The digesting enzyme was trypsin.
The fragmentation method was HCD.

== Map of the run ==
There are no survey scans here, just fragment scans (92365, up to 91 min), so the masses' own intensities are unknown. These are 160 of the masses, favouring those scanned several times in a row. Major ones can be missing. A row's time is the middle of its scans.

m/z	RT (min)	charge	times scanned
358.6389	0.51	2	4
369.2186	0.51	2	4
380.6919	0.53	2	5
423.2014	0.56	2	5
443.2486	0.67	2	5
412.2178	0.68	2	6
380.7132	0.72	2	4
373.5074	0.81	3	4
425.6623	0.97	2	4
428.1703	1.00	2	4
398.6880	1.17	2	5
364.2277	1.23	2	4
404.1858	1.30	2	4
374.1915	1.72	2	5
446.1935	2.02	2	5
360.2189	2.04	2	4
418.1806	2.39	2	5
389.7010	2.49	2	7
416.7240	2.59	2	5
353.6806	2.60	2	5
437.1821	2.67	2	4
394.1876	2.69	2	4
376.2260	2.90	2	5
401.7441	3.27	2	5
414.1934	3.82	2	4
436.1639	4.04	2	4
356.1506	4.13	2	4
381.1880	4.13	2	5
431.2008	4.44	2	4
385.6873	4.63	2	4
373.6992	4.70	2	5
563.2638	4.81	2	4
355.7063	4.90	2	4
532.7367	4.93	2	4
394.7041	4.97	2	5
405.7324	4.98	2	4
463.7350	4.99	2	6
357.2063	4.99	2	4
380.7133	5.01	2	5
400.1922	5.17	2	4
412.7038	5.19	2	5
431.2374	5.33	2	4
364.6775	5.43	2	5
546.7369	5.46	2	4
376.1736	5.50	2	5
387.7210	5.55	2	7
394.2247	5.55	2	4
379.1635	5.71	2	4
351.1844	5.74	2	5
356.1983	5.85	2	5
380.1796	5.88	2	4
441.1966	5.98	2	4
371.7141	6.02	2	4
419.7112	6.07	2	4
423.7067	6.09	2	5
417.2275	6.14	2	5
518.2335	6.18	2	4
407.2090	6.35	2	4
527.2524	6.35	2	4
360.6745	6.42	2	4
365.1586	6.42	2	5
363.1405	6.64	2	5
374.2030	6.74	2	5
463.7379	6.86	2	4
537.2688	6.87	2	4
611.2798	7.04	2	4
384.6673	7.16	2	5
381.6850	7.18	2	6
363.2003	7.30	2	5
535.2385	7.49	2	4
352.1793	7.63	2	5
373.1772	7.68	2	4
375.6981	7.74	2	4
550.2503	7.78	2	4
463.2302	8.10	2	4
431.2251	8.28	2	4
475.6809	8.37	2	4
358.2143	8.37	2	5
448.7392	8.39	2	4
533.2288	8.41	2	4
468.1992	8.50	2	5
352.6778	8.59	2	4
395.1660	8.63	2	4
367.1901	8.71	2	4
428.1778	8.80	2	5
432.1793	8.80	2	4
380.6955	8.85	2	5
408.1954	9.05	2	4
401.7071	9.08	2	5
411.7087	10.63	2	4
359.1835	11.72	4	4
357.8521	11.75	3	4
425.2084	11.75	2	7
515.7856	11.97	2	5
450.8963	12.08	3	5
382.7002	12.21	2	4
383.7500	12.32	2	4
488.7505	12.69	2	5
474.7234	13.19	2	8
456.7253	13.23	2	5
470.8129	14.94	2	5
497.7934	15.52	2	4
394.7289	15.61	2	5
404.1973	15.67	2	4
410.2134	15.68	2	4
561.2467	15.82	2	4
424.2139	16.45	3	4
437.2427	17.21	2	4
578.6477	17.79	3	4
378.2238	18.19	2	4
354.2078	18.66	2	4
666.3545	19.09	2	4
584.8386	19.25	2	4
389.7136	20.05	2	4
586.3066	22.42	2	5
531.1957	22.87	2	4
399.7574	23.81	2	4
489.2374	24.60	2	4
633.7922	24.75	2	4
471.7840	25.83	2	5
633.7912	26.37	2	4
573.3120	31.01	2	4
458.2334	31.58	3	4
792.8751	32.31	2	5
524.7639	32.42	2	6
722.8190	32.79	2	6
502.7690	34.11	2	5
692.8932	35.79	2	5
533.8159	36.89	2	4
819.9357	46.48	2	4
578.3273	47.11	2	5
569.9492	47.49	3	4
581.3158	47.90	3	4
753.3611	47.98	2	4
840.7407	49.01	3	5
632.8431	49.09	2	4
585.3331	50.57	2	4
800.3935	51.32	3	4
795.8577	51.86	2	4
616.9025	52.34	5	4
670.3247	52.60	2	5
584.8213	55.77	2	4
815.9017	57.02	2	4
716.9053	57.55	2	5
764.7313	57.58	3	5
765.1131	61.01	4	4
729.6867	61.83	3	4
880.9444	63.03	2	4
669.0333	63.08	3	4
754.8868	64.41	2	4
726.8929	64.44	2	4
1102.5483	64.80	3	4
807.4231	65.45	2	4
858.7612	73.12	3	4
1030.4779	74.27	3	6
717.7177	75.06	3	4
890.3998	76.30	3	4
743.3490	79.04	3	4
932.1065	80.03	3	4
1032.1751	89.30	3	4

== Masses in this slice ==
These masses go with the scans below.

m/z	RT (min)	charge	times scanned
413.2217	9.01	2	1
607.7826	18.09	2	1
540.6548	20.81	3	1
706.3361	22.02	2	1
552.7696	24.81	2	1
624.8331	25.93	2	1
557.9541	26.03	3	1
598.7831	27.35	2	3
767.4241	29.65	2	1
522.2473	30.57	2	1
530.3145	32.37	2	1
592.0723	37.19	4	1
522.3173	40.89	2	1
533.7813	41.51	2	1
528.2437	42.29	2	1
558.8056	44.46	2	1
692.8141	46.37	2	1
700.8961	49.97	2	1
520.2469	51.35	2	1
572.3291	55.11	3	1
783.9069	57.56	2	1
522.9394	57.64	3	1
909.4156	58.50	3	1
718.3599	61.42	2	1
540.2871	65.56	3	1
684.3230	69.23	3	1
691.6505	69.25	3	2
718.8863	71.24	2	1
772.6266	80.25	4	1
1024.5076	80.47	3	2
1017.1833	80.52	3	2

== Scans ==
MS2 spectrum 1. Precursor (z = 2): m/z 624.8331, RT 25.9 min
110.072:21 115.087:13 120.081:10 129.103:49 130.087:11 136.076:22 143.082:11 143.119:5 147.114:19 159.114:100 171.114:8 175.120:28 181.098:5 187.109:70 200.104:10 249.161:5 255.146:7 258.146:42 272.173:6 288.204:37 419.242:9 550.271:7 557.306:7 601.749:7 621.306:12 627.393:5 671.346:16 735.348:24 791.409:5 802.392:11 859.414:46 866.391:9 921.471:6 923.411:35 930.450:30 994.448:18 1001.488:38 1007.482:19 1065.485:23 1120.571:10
Assigned peaks: y1 +R (175.120), y2 +P (272.173), y3 +F (419.242), y7 (791.409), y9 +SE (1007.482), y10 +L (1120.571), y2-NH3 (255.146), imm. F (120.081)
Sequence: KLSESAVDFPR (strong)

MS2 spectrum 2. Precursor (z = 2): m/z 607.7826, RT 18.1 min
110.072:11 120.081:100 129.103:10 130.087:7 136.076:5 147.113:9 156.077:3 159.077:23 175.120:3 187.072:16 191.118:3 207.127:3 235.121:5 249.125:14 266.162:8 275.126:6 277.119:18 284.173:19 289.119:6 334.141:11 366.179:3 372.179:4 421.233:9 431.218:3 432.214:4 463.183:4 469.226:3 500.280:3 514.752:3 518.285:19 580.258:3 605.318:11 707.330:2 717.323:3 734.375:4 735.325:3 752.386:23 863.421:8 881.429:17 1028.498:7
Assigned peaks: y1 +K (147.113), y2 +H (284.173), y3 +H (421.233), y4 +P (518.285), y5 +S (605.318), y6 +F (752.386), y7 +E (881.429), y8 +F (1028.498), y8++ (514.752), b2 +DA (187.072), b3 +F (334.141), b4 +E (463.183), y1-H2O (129.103), y1-NH3 (130.087), y2-H2O (266.162), y6-H2O (734.375), y7-H2O (863.421), y7-H2O++ (432.214), a2 (159.077), int. PH (235.121), int. FE-CO (249.125), int. HH (275.126), int. FE (277.119), int. PHH (372.179), imm. H (110.072), imm. F (120.081)
Sequence: DAFEFSPHHK (very strong)

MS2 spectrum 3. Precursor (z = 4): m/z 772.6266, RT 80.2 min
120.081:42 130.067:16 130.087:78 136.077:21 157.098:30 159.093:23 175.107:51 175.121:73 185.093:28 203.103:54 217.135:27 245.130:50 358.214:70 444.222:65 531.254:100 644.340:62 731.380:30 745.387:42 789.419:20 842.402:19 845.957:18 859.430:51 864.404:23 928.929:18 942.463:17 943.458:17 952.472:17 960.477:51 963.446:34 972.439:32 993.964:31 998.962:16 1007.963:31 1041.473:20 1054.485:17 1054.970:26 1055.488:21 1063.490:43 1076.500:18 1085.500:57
Assigned peaks: y1 +R (175.121), y4 +PGD (444.222), y5 +S (531.254), y6 +L (644.340), y7 +T (745.387), y8 +N (859.430), y9 +T (960.477), y21++ (1085.500), b2 +TT (203.103), y8-NH3 (842.402), y9-H2O (942.463), y9-NH3 (943.458), y21-H2O++ (1076.500), b2-H2O (185.093), a2 (175.107), int. PF-CO (217.135), int. PF (245.130), int. PFL (358.214), imm. F (120.081), imm. W (159.093)
Sequence: TTSGTPFLIPTTGTGAWESALTNTLSPGDR with a potassium ion in place of a proton (+37.956 Da) (unlocalised) (weak)

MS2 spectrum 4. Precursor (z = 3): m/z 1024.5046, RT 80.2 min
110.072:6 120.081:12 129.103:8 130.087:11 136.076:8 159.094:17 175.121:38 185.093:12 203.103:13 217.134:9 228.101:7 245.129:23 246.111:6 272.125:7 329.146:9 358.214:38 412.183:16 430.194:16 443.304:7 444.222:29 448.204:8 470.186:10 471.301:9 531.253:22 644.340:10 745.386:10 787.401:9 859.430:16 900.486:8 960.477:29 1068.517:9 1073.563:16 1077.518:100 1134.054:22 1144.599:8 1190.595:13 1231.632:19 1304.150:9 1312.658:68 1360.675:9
Assigned peaks: y1 +R (175.121), y4 +PGD (444.222), y5 +S (531.253), y6 +L (644.340), y7 +T (745.386), y8 +N (859.430), y9 +T (960.477), y10 +L (1073.563), y11 +A (1144.599), y12 +S (1231.632), y21++ (1077.518), y22++ +I (1134.054), y23++ +L (1190.595), y25++ +PF (1312.658), b2 +TT (203.103), b5 +SGT (448.204), y25-NH3++ (1304.150), b2-H2O (185.093), b3-H2O (272.125), b4-H2O (329.146), b5-H2O (430.194), b8-H2O (787.401), b9-H2O (900.486), int. PF-CO (217.134), int. TSG-H2O (228.101), int. PF (245.129), int. TSG (246.111), int. PFL (358.214), int. PFLI (471.301), imm. F (120.081), imm. W (159.094)
Sequence: TTSGTPFLIPTTGTGAWESALTNTLSPGDR with a sodium ion in place of a proton (+21.982 Da); the site is not settled (strong)

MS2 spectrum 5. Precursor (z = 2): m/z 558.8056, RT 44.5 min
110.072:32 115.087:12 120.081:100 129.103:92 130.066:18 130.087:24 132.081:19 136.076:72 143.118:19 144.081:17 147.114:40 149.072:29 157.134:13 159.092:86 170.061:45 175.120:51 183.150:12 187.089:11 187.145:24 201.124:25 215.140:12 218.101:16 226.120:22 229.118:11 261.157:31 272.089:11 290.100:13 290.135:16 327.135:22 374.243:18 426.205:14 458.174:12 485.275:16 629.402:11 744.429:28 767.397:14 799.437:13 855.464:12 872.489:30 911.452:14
Assigned peaks: y1 +R (175.120), y5 (629.402), y6 +D (744.429), y7 +Q (872.489), y8++ +P (485.275), y7-NH3 (855.464), imm. F (120.081)
Sequence: FPQDIEIVR (very strong)

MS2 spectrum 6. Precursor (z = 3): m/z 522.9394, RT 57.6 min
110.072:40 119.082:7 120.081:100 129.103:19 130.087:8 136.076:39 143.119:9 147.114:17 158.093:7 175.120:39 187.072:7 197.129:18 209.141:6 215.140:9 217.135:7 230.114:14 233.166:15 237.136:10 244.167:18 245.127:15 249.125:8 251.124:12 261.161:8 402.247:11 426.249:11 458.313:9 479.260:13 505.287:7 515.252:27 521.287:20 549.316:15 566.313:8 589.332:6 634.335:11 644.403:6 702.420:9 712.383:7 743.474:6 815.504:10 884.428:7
Assigned peaks: y1 +R (175.120), y3 +LN (402.247), y4 +F (549.316), y5 +Y (712.383), y7 +GD (884.428), b2 +HV (237.136), y1-NH3 (158.093), b5-H2O (566.313), a2 (209.141), int. FL-CO (233.166), int. FL (261.161), imm. H (110.072), imm. F (120.081), imm. Y (136.076)
Sequence: HVFLSVGDYFLNR (very strong)

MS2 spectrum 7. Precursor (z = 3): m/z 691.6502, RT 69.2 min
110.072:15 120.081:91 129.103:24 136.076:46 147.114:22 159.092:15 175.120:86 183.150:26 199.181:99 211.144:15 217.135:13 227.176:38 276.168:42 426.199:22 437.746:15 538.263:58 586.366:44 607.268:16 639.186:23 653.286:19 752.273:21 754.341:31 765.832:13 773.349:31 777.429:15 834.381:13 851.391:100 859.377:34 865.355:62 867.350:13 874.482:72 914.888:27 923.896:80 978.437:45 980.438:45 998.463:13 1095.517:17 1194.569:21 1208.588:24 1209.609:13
Assigned peaks: y1 +R (175.120), y4 +TFD (538.263), y5 +D (653.286), y6 +T (754.341), y7 +P (851.391), y7++ (426.199), y8 +F (998.463), y9 +P (1095.517), y10 +L (1208.588), y13++ +AED(+21.98) (773.349), y15++ +GD (859.377), y16++ +E (923.896), y17++ +L (980.438), b2 +IL (227.176), b8 (865.355), b9 +L (978.437), y16-H2O++ (914.888), a2 (199.181), int. LP-CO (183.150), int. LP (211.144), imm. F (120.081)
Sequence: ILEGDAEDLPFPTDTFDR and a sodium ion in place of a proton (+21.982 Da), position not fixed by the fragments (strong)

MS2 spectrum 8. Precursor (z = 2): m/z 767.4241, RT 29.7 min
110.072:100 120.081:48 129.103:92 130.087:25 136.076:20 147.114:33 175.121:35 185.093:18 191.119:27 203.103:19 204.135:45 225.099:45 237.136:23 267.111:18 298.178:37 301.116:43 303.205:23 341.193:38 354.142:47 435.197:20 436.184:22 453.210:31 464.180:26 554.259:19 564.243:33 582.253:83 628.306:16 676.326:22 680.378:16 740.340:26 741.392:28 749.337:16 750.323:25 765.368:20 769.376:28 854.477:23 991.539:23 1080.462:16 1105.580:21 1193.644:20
Assigned peaks: y1 +K (147.114), y2 +G (204.135), y3 +H (341.193), y6 +TAD (628.306), y7 +L (741.392), y8 +I (854.477), y9 +H (991.539), y10 +N (1105.580), b2 +TT (203.103), b6 (680.378), y1-H2O (129.103), y1-NH3 (130.087), b2-H2O (185.093), b3-H2O (298.178), imm. H (110.072)
Sequence: TTLLNHILTADHGK (very strong)

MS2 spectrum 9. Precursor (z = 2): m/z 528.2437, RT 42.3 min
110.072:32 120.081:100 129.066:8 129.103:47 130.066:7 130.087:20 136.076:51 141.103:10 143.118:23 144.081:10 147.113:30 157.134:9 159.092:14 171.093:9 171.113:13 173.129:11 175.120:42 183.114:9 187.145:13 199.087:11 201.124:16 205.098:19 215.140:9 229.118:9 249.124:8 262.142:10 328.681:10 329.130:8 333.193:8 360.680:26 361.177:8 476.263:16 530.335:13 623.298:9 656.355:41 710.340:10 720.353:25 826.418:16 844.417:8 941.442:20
Assigned peaks: y1 +R (175.120), y4 +GPF (476.263), y5 +M(+15.99) (623.298), y6 +P (720.353), y6++ (360.680), b2 +FG (205.098), y6-CH4SO (656.355), y6-CH4SO++ (328.681), y8-CH4SO (844.417), imm. F (120.081)
Sequence: FGMPM(+15.99)GPFR (very strong)

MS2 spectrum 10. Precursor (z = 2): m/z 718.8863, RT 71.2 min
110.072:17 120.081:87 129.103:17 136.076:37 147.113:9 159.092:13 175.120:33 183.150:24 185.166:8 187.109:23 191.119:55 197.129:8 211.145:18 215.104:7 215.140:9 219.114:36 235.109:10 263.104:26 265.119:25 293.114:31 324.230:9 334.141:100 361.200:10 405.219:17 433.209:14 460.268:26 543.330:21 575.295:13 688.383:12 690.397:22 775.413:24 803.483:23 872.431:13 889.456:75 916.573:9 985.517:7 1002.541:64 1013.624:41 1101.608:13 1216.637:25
Assigned peaks: y1 +R (175.120), y5 (543.330), y6 +F (690.397), y7 +L (803.483), y8 +I (916.573), y9 +P (1013.624), b2 +YE (293.114), a2 (265.119), int. PIL (324.230), imm. F (120.081), imm. Y (136.076)
Sequence: YEMPILFPIASR (very strong)
Apparently also in the isolation window: AFDVINSLDVWR [z=2] - b2 (219.114), b3 (334.141), y2 (361.200), b4 (433.209), y3 (460.268), y4 (575.295), y5 (688.383), y6 (775.413), y7 (889.456), y8 (1002.541), y9 (1101.608), y10 (1216.637)

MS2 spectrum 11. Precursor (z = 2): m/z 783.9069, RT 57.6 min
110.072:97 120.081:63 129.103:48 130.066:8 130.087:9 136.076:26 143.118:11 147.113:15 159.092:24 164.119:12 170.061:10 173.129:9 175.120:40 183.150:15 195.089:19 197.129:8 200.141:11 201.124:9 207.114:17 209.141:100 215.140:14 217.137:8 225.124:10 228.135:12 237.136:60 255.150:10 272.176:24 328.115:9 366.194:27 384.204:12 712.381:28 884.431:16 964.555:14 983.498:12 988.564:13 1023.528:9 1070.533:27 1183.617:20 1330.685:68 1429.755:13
Same neutral mass as scan 6, at another charge and at about the same time. The peaks in common include that scan's b2, y1, y5 and y7.
Assigned peaks: y1 +R (175.120), y5 (712.381), y7 +GD (884.431), y8 +V (983.498), y9 +S (1070.533), y10 +L (1183.617), y11 +F (1330.685), y12 +V (1429.755), b2 +HV (237.136), b3 +F (384.204), b3-H2O (366.194), a2 (209.141), int. LS-CO (173.129), int. LN-CO (200.141), int. LS (201.124), int. LN (228.135), imm. H (110.072), imm. F (120.081), imm. Y (136.076)
Sequence: HVFLSVGDYFLNR (very strong)

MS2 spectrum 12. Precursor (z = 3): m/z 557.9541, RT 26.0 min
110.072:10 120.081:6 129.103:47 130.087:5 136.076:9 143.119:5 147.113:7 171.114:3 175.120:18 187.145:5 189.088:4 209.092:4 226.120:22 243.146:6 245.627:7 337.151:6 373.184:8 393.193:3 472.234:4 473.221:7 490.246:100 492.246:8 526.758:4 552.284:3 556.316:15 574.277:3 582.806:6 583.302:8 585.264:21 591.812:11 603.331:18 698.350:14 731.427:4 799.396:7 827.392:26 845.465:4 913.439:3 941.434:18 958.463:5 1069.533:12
Assigned peaks: y1 +R (175.120), y3 +SM (393.193), y4 +P (490.246), y4++ (245.627), y5 +I (603.331), y6 +K (731.427), y7 +N (845.465), b3 +SER (373.184), b5 +PD (585.264), b6 +L (698.350), b7 +E (827.392), b8 +N (941.434), b9 +K (1069.533), b10++ +I (591.812), y4-H2O (472.234), y4-NH3 (473.221), b9-NH3++ (526.758), b10-H2O++ (582.806), b10-NH3++ (583.302), a2 (189.088), a7 (799.396), a8 (913.439), parent-NH3+++ (552.284), int. NK (243.146)
Sequence: SERPDLENKIPSMR (very strong)

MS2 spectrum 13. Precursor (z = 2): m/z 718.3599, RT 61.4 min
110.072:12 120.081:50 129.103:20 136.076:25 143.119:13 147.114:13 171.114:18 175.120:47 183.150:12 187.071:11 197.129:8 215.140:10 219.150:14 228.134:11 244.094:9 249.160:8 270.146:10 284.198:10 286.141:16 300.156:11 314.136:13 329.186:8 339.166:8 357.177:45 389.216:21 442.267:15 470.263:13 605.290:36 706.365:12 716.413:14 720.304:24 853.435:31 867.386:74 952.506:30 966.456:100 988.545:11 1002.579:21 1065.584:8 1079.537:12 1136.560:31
Assigned peaks: y1 +R (175.120), y3 +VD (389.216), y5 +TD (605.290), y7 +FD (867.386), y8 +V (966.456), y9 +I (1079.537), y10 +G (1136.560), b2 +AD (187.071), b3 +L (300.156), b4 +G (357.177), b5 +I (470.263), b4-H2O (339.166), a5 (442.267), int. LG-CO (143.119), int. LG (171.114), int. LGI (284.198), int. DLG (286.141), imm. F (120.081)
Sequence: ADLGIVFDTDVDR (very strong)

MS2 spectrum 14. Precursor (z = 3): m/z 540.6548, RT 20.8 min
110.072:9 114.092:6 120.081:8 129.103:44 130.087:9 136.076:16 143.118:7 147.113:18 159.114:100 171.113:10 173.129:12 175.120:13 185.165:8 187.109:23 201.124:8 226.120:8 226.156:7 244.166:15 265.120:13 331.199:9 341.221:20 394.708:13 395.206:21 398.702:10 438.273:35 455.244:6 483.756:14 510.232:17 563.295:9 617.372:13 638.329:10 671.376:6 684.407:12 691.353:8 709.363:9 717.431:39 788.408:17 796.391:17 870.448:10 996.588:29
Assigned peaks: y1 +K (147.113), y2 +P (244.166), y3 +P (341.221), y3++ (171.113), y4 +P (438.273), y11++ (617.372), y13++ +SI (717.431), b2 +SV (187.109), y1-H2O (129.103), y1-NH3 (130.087), y2-H2O (226.156), a2 (159.114), int. SI-CO (173.129), int. SI (201.124)
Sequence: SVSIIVRDPSKPPPK (moderate); or SVSLIVRDPSKPPPK (very weak)
These differ only by I and L, which have the same mass.

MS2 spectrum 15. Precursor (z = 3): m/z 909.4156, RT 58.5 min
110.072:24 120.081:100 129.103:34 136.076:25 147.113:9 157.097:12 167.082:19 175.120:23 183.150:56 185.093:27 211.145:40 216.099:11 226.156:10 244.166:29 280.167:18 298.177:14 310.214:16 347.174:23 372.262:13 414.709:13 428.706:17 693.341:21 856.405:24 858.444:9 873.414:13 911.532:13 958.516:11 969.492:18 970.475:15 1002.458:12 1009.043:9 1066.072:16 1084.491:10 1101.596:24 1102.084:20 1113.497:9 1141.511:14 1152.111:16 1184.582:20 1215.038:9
Assigned peaks: y1 +R (175.120), y7 (873.414), y8 +E (1002.458), y18++ (1084.491), y20++ +GG (1141.511), y21++ +F (1215.038), b2 +PS (185.093), b3 +L (298.177), b2-H2O (167.082), b3-H2O (280.167), a2 (157.097), imm. F (120.081), imm. Y (136.076)
Sequence: PSLFGGPMTTFEDSEKESEYGYVR (weak); or PSIFGGPMTTFEDSEKESEYGYVR (weak)
These differ only by I and L, which have the same mass.

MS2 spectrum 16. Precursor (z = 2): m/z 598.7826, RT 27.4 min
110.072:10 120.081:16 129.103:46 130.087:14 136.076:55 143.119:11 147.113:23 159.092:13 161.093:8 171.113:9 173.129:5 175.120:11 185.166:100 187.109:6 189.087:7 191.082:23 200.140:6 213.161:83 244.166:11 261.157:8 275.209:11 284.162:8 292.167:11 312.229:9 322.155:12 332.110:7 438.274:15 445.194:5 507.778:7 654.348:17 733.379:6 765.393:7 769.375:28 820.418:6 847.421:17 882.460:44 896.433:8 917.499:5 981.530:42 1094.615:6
Assigned peaks: y1 +K (147.113), y6 (733.379), y7 +N (847.421), y1-H2O (129.103), y1-NH3 (130.087), a2 (322.155), imm. Y (136.076), imm. W (159.092)
Sequence: YWNDQETLK (strong)

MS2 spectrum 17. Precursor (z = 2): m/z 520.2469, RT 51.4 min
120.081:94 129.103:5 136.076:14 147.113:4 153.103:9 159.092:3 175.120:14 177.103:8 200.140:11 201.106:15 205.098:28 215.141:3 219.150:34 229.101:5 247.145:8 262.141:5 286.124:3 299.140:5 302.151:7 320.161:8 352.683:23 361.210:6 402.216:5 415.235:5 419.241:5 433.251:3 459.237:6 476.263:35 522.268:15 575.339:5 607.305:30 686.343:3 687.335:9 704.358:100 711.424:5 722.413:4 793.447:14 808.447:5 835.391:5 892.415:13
Compared with scan 9, the neutral mass is about 15.99 Da lighter. Recurring here: scan 9's b2, y1 and y4. Shifted by that mass, divided by the ion's charge: scan 9's y5 to 607.305, y6 to 704.358, y6++ to 352.683.
Assigned peaks: y1 +R (175.120), y3 +PF (419.241), y4 +G (476.263), y5 +M (607.305), y6 +P (704.358), y6++ (352.683), y7 +M (835.391), y8 +G (892.415), b2 +FG (205.098), y3-NH3 (402.216), y4-NH3 (459.237), y6-NH3 (687.335), a2 (177.103), int. MP-CO (201.106), int. MP (229.101), int. GMP (286.124), int. GPF (302.151), imm. F (120.081)
Sequence: FGMPMGPFR (very strong)
Apparently also in the isolation window: FVAFTLVDK [z=2] - y1 (147.113), b2 (247.145), y2 (262.141), y3 (361.210), y5 (575.339), y6 (722.413), y7 (793.447)

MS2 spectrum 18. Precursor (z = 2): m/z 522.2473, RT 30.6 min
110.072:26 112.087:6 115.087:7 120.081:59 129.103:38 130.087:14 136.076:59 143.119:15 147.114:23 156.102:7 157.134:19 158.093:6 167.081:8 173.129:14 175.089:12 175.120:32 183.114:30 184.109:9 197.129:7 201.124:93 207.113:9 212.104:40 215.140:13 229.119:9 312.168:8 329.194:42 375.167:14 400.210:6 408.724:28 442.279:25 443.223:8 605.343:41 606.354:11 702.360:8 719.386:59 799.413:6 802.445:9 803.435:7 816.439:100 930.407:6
Assigned peaks: y1 +K (147.114), y8 (930.407), b2 +IS (201.124), y1-H2O (129.103), y1-NH3 (130.087), b2-H2O (183.114), a2 (173.129), imm. Y (136.076)
Sequence: ISMAYMEAK (strong)

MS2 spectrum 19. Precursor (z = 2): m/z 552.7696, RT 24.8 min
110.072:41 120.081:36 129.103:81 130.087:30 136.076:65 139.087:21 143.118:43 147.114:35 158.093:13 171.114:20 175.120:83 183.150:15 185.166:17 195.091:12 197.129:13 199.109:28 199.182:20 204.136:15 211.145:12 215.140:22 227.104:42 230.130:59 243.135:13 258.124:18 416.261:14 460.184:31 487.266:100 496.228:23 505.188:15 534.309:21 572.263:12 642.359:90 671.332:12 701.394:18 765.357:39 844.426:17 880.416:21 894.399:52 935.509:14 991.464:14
Assigned peaks: y1 +R (175.120), y4 +PSQ (487.266), y6 +YD (765.357), y7 +E (894.399), y8++ +P (496.228), b2 +LP (211.145), y1-NH3 (158.093), a2 (183.150), imm. Y (136.076)
Sequence: LPEYDPSQR (very strong)

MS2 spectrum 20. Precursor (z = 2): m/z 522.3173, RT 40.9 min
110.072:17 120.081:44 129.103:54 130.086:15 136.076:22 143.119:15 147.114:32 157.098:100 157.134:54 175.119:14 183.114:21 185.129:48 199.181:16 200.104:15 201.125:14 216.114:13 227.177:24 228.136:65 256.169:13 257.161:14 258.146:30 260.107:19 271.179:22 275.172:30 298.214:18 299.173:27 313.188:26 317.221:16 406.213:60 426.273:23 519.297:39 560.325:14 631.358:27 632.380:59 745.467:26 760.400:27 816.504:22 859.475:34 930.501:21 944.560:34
Assigned peaks: y1 +K (147.114), y2 +Q (275.172), y3 +M (406.213), y4 +I (519.297), y5 +L (632.380), y6 +I (745.467), y7 +A (816.504), y9 +GA (944.560), b2 +VG (157.098), b3 +A (228.136), b4 +A (299.173), y1-NH3 (130.086), y2-H2O (257.161), y2-NH3 (258.146), a2 (129.103), a4 (271.179), int. AI-CO (157.134), int. AI (185.129), int. IL-CO (199.181), int. GAA (200.104), int. IL (227.177), int. AAI (256.169), int. MQ (260.107), int. AIL (298.214), int. GAAI (313.188)
Sequence: VGAAILIMQK (very strong)

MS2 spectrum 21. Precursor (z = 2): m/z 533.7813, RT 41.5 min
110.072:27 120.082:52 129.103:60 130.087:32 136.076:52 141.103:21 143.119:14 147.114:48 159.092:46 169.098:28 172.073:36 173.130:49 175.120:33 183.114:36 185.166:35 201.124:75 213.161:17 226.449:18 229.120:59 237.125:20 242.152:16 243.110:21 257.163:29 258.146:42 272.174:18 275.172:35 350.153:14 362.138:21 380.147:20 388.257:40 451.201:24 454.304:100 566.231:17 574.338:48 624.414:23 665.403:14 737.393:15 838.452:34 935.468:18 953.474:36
Assigned peaks: y1 +K (147.114), y2 +Q (275.172), y3 +L (388.257), y4 +W (574.338), y6 +TY (838.452), y7 +D (953.474), b2 +ID (229.120), y1-H2O (129.103), y1-NH3 (130.087), y2-H2O (257.163), y2-NH3 (258.146), y7-H2O (935.468), a2 (201.124), int. LQ (242.152), int. YW (350.153), int. DTY-H2O (362.138), int. DTY (380.147), int. TYW (451.201), int. DTYW (566.231), imm. Y (136.076), imm. W (159.092)
Sequence: IDTYWLQK (very strong)

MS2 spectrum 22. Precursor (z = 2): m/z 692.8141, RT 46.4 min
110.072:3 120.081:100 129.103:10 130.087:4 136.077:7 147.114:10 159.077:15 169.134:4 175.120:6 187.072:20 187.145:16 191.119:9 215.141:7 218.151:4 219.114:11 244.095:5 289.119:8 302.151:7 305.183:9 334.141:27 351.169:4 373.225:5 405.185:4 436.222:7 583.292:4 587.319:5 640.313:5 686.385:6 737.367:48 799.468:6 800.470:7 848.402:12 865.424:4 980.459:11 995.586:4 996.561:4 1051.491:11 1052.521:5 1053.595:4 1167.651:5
Assigned peaks: y1 +K (147.114), y2 +A (218.151), y3 +S (305.183), y4 +M (436.222), y5 +F (583.292), y6 +G (640.313), y7 +P (737.367), y8 +Q (865.424), y9 +D (980.459), y10 +A (1051.491), b2 +DA (187.072), b3 +F (334.141), y1-H2O (129.103), y1-NH3 (130.087), y8-NH3 (848.402), a2 (159.077), int. AF-CO (191.119), int. AF (219.114), int. DQ (244.095), int. PGF (302.151), imm. F (120.081)
Sequence: DAFADQPGFMSAK (very strong)

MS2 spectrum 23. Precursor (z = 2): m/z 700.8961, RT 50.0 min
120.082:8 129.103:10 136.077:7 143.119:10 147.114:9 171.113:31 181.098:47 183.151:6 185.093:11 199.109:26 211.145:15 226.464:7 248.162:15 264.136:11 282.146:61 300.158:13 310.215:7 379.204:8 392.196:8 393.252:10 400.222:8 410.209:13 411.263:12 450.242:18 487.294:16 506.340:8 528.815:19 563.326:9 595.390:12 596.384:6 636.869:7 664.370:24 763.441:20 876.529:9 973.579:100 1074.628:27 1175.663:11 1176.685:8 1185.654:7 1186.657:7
Assigned peaks: y1 +K (147.114), y2 +T (248.162), y3 +M (379.204), y4 +A (450.242), y5 +I (563.326), y6 +T (664.370), y7 +V (763.441), y8 +L (876.529), y9 +P (973.579), y9++ (487.294), y10 +T (1074.628), y11 +T (1175.663), y12++ +P (636.869), y1-H2O (129.103), y10-H2O++ (528.815), b5-H2O (410.209), int. PT-CO (171.113), int. PT-H2O (181.098), int. PL-CO (183.151), int. PT (199.109), int. PL (211.145), int. PTT-H2O (282.146), int. PTT (300.158), int. PLV (310.215), int. TPLV (411.263)
Sequence: GAPTTPLVTIAMTK (very strong)

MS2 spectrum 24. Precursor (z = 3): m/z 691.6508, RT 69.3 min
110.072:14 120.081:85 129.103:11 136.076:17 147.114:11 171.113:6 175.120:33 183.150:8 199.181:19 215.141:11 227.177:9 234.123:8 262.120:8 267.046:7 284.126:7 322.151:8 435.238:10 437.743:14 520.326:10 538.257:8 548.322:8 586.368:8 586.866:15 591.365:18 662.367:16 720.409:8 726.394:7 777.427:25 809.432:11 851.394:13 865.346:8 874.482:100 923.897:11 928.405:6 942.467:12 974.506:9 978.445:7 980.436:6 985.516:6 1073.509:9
Assigned peaks: y1 +R (175.120), y4 +TFD (538.257), y7 +PTD (851.394), y16++ (923.897), y17++ +L (980.436), b2 +IL (227.177), b9 (978.445), a2 (199.181), imm. F (120.081)
Sequence: ILEGDAEDLPFPTDTFDR and a sodium ion in place of a proton (+21.982 Da), position not fixed by the fragments (weak)

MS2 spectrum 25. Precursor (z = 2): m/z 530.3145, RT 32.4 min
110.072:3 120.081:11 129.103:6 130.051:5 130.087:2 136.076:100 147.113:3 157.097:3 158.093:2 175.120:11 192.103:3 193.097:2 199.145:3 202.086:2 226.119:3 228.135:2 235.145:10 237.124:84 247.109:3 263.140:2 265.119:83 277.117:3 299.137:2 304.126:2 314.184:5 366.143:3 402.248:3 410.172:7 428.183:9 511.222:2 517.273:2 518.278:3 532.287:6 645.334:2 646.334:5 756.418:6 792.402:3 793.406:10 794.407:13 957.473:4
Compared with scan 20, the neutral mass is about 15.99 Da heavier. The peaks in common include that scan's b2, b3 and y1.
Assigned peaks: y1 +K (147.113), b2 +VG (157.097), b3 +A (228.135), y1-NH3 (130.087), a2 (129.103)
Sequence: VGAAILIM(+15.99)QK (strong)

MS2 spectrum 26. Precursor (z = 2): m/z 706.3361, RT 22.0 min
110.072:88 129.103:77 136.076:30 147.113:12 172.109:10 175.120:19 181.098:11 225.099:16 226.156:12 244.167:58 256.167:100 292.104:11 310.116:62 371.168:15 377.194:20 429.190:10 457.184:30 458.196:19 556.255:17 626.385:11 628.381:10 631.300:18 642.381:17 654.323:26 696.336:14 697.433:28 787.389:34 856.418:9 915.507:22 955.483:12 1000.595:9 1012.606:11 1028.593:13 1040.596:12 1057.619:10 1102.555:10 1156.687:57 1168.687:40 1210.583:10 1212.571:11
Assigned peaks: y4 (371.168), y5 +S (458.196), y7 +PV (654.323), y9 +TT (856.418), y10 +V (955.483), y11 +F (1102.555), b3 +DGH (310.116), b4 +F (457.184), b5 +V (556.255), b3-H2O (292.104), a4 (429.190), imm. H (110.072)
Sequence: DGHFVTTPVSHSGA (strong)

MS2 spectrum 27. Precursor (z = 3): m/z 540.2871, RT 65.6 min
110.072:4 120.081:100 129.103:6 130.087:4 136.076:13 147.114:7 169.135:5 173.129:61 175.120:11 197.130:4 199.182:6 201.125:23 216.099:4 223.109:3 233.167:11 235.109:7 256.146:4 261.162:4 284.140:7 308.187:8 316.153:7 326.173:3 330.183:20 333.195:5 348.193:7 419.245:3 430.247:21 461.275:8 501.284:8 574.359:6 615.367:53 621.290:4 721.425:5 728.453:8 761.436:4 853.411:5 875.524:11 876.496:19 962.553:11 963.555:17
Assigned peaks: y1 +K (147.114), y4 +TNV (461.275), y5 +L (574.359), y6 +F (721.425), b2 +LS (201.125), b5 +YEQ (621.290), y1-H2O (129.103), y1-NH3 (130.087), a2 (173.129), int. TN (216.099), int. FL-CO (233.167), int. FL (261.162), imm. F (120.081), imm. Y (136.076)
Sequence: LSYEQFGAFLTNVK as its M+2 isotope (strong)

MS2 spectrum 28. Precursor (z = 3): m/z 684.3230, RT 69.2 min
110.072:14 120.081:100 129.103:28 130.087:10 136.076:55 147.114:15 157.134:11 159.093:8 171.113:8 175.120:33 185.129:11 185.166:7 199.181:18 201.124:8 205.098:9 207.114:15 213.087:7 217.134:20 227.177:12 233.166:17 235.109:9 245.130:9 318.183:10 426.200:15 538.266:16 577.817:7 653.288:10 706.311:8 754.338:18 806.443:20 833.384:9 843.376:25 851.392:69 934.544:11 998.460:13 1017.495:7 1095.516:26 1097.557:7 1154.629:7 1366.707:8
Relative to scan 7, the neutral mass is about 21.98 Da lighter. Shared peaks include scan 7's y1, y4, y5, y6, y7, y7++, y8 and y9. Shifted by that mass: scan 7's b8 to 843.376.
Assigned peaks: y1 +R (175.120), y4 +TFD (538.266), y5 +D (653.288), y6 +T (754.338), y7 +P (851.392), y7++ (426.200), y8 +F (998.460), y9 +P (1095.516), b2 +IL (227.177), b8 (843.376), y7-H2O (833.384), a2 (199.181), int. PF-CO (217.134), int. PF (245.130), imm. F (120.081)
Sequence: ILEGDAEDLPFPTDTFDR (very strong)

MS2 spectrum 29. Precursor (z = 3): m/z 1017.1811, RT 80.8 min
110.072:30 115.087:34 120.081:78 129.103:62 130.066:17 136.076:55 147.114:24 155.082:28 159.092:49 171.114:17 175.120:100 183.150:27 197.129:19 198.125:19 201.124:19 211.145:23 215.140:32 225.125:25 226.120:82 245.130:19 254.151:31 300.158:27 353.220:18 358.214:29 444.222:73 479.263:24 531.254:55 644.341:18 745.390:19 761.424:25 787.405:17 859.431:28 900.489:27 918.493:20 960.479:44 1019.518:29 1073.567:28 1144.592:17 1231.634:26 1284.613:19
Relative to scan 4, the neutral mass is about 21.97 Da lighter. Recurring here: that scan's y5, y6, y7, y8, y9, y10, y11 and y12.
Assigned peaks: y1 +R (175.120), y4 +PGD (444.222), y5 +S (531.254), y6 +L (644.341), y7 +T (745.390), y8 +N (859.431), y9 +T (960.479), y10 +L (1073.567), y11 +A (1144.592), y12 +S (1231.634), b9 (918.493), b8-H2O (787.405), b9-H2O (900.489), int. PG (155.082), int. IP-CO (183.150), int. LT-H2O (197.129), int. LS (201.124), int. IP (211.145), int. LT (215.140), int. PF (245.130), int. PTT (300.158), int. PFL (358.214), imm. F (120.081), imm. W (159.092)
Sequence: TTSGTPFLIPTTGTGAWESALTNTLSPGDR (strong)

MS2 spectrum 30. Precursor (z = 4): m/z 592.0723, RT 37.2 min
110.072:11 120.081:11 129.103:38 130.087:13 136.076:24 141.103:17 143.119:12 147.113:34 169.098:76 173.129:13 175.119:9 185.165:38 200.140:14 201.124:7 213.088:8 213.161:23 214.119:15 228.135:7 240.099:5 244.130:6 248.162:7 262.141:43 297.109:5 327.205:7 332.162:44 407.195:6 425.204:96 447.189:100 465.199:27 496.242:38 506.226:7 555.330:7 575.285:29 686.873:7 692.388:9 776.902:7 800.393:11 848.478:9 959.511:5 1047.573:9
Assigned peaks: y1 +K (147.113), y2 +T (248.162), y5 +GHL (555.330), y6 +H (692.388), y8 +GV (848.478), y10 +AQ (1047.573), y13++ +PDI (686.873), b2 +VL (213.161), y1-H2O (129.103), y1-NH3 (130.087), y9-NH3 (959.511), y15-NH3++ (776.902), a2 (185.165), int. LVN (327.205), imm. H (110.072)
Sequence: VLVNIEQQS(-18.01)PDIAQGVHGHLTK (very weak); or VLVNIE(-18.01)QQSPDIAQGVHGHLTK (very weak)
Too few site-determining ions to place the modification firmly.

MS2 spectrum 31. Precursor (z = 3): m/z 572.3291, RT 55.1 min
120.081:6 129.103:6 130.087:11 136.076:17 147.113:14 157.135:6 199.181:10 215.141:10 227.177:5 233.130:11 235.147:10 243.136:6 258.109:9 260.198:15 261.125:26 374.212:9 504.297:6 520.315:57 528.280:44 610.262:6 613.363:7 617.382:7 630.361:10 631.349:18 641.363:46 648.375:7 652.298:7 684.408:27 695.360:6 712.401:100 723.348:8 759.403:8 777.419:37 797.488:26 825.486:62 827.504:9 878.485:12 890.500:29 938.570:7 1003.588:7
Assigned peaks: y1 +K (147.113), y2 +I (260.198), y4 +PY (520.315), y5 +Q (648.375), y6 +E (777.419), y7 +L (890.500), y8 +L (1003.588), b4 (528.280), b5 +L (641.363), b6 +A (712.401), b7 +L (825.486), b8 +L (938.570), y1-H2O (129.103), y1-NH3 (130.087), y5-NH3 (631.349), y6-H2O (759.403), a6 (684.408), a7 (797.488), int. LL-CO (199.181), int. LE-CO (215.141), int. LL (227.177), int. PY-CO (233.130), int. LE (243.136), int. EQ (258.109), int. PY (261.125), int. PYI (374.212), imm. Y (136.076)
Sequence: RLEELALLEQPYIK (very strong)

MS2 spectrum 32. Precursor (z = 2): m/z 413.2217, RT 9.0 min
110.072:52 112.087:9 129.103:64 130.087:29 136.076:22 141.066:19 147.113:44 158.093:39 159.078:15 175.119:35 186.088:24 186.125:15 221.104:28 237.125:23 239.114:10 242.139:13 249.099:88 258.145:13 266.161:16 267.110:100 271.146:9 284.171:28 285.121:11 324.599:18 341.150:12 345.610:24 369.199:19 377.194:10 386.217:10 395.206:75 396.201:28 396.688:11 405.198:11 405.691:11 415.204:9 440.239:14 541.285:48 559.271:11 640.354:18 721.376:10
Assigned peaks: y1 +R (175.119), y3 +HG (369.199), y4 +A (440.239), y5 +T (541.285), y5++ (271.146), y6 +V (640.354), b2 +NA (186.088), a2 (158.093), imm. H (110.072), imm. R-NH3 (112.087)
Sequence: NAVTAHGR (very strong)

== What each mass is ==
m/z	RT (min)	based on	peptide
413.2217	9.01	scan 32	NAVTAHGR
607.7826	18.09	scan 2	DAFEFSPHHK
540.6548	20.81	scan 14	SVSIIVRDPSKPPPK (I or L uncertain)
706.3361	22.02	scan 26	DGHFVTTPVSHSGA
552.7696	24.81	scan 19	LPEYDPSQR
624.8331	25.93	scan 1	KLSESAVDFPR
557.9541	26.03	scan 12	SERPDLENKIPSMR
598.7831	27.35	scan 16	YWNDQETLK
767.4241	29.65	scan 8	TTLLNHILTADHGK
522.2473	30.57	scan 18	ISMAYMEAK
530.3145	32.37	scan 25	VGAAILIM(+15.99)QK
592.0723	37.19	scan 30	VLVNIEQQS(-18.01)PDIAQGVHGHLTK (only a guess)
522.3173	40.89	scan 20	VGAAILIMQK
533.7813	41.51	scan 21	IDTYWLQK
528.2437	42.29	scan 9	FGMPM(+15.99)GPFR
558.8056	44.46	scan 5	FPQDIEIVR
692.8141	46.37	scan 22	DAFADQPGFMSAK
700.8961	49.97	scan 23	GAPTTPLVTIAMTK
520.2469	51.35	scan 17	FGMPMGPFR
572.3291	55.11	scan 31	RLEELALLEQPYIK
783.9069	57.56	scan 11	HVFLSVGDYFLNR
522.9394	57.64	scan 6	HVFLSVGDYFLNR
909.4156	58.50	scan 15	PSLFGGPMTTFEDSEKESEYGYVR (I or L uncertain)
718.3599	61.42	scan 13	ADLGIVFDTDVDR
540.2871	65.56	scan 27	LSYEQFGAFLTNVK as its M+2 isotope
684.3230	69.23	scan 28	ILEGDAEDLPFPTDTFDR
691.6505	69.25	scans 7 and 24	ILEGDAEDLPFPTDTFDR plus a sodium ion in place of a proton (+21.982 Da), site not determined
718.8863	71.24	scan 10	YEMPILFPIASR
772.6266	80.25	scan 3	TTSGTPFLIPTTGTGAWESALTNTLSPGDR, carrying a potassium ion in place of a proton (+37.956 Da) at an undetermined site (only a guess)
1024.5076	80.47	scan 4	TTSGTPFLIPTTGTGAWESALTNTLSPGDR + a sodium ion in place of a proton (+21.982 Da) (site open)
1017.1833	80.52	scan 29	TTSGTPFLIPTTGTGAWESALTNTLSPGDR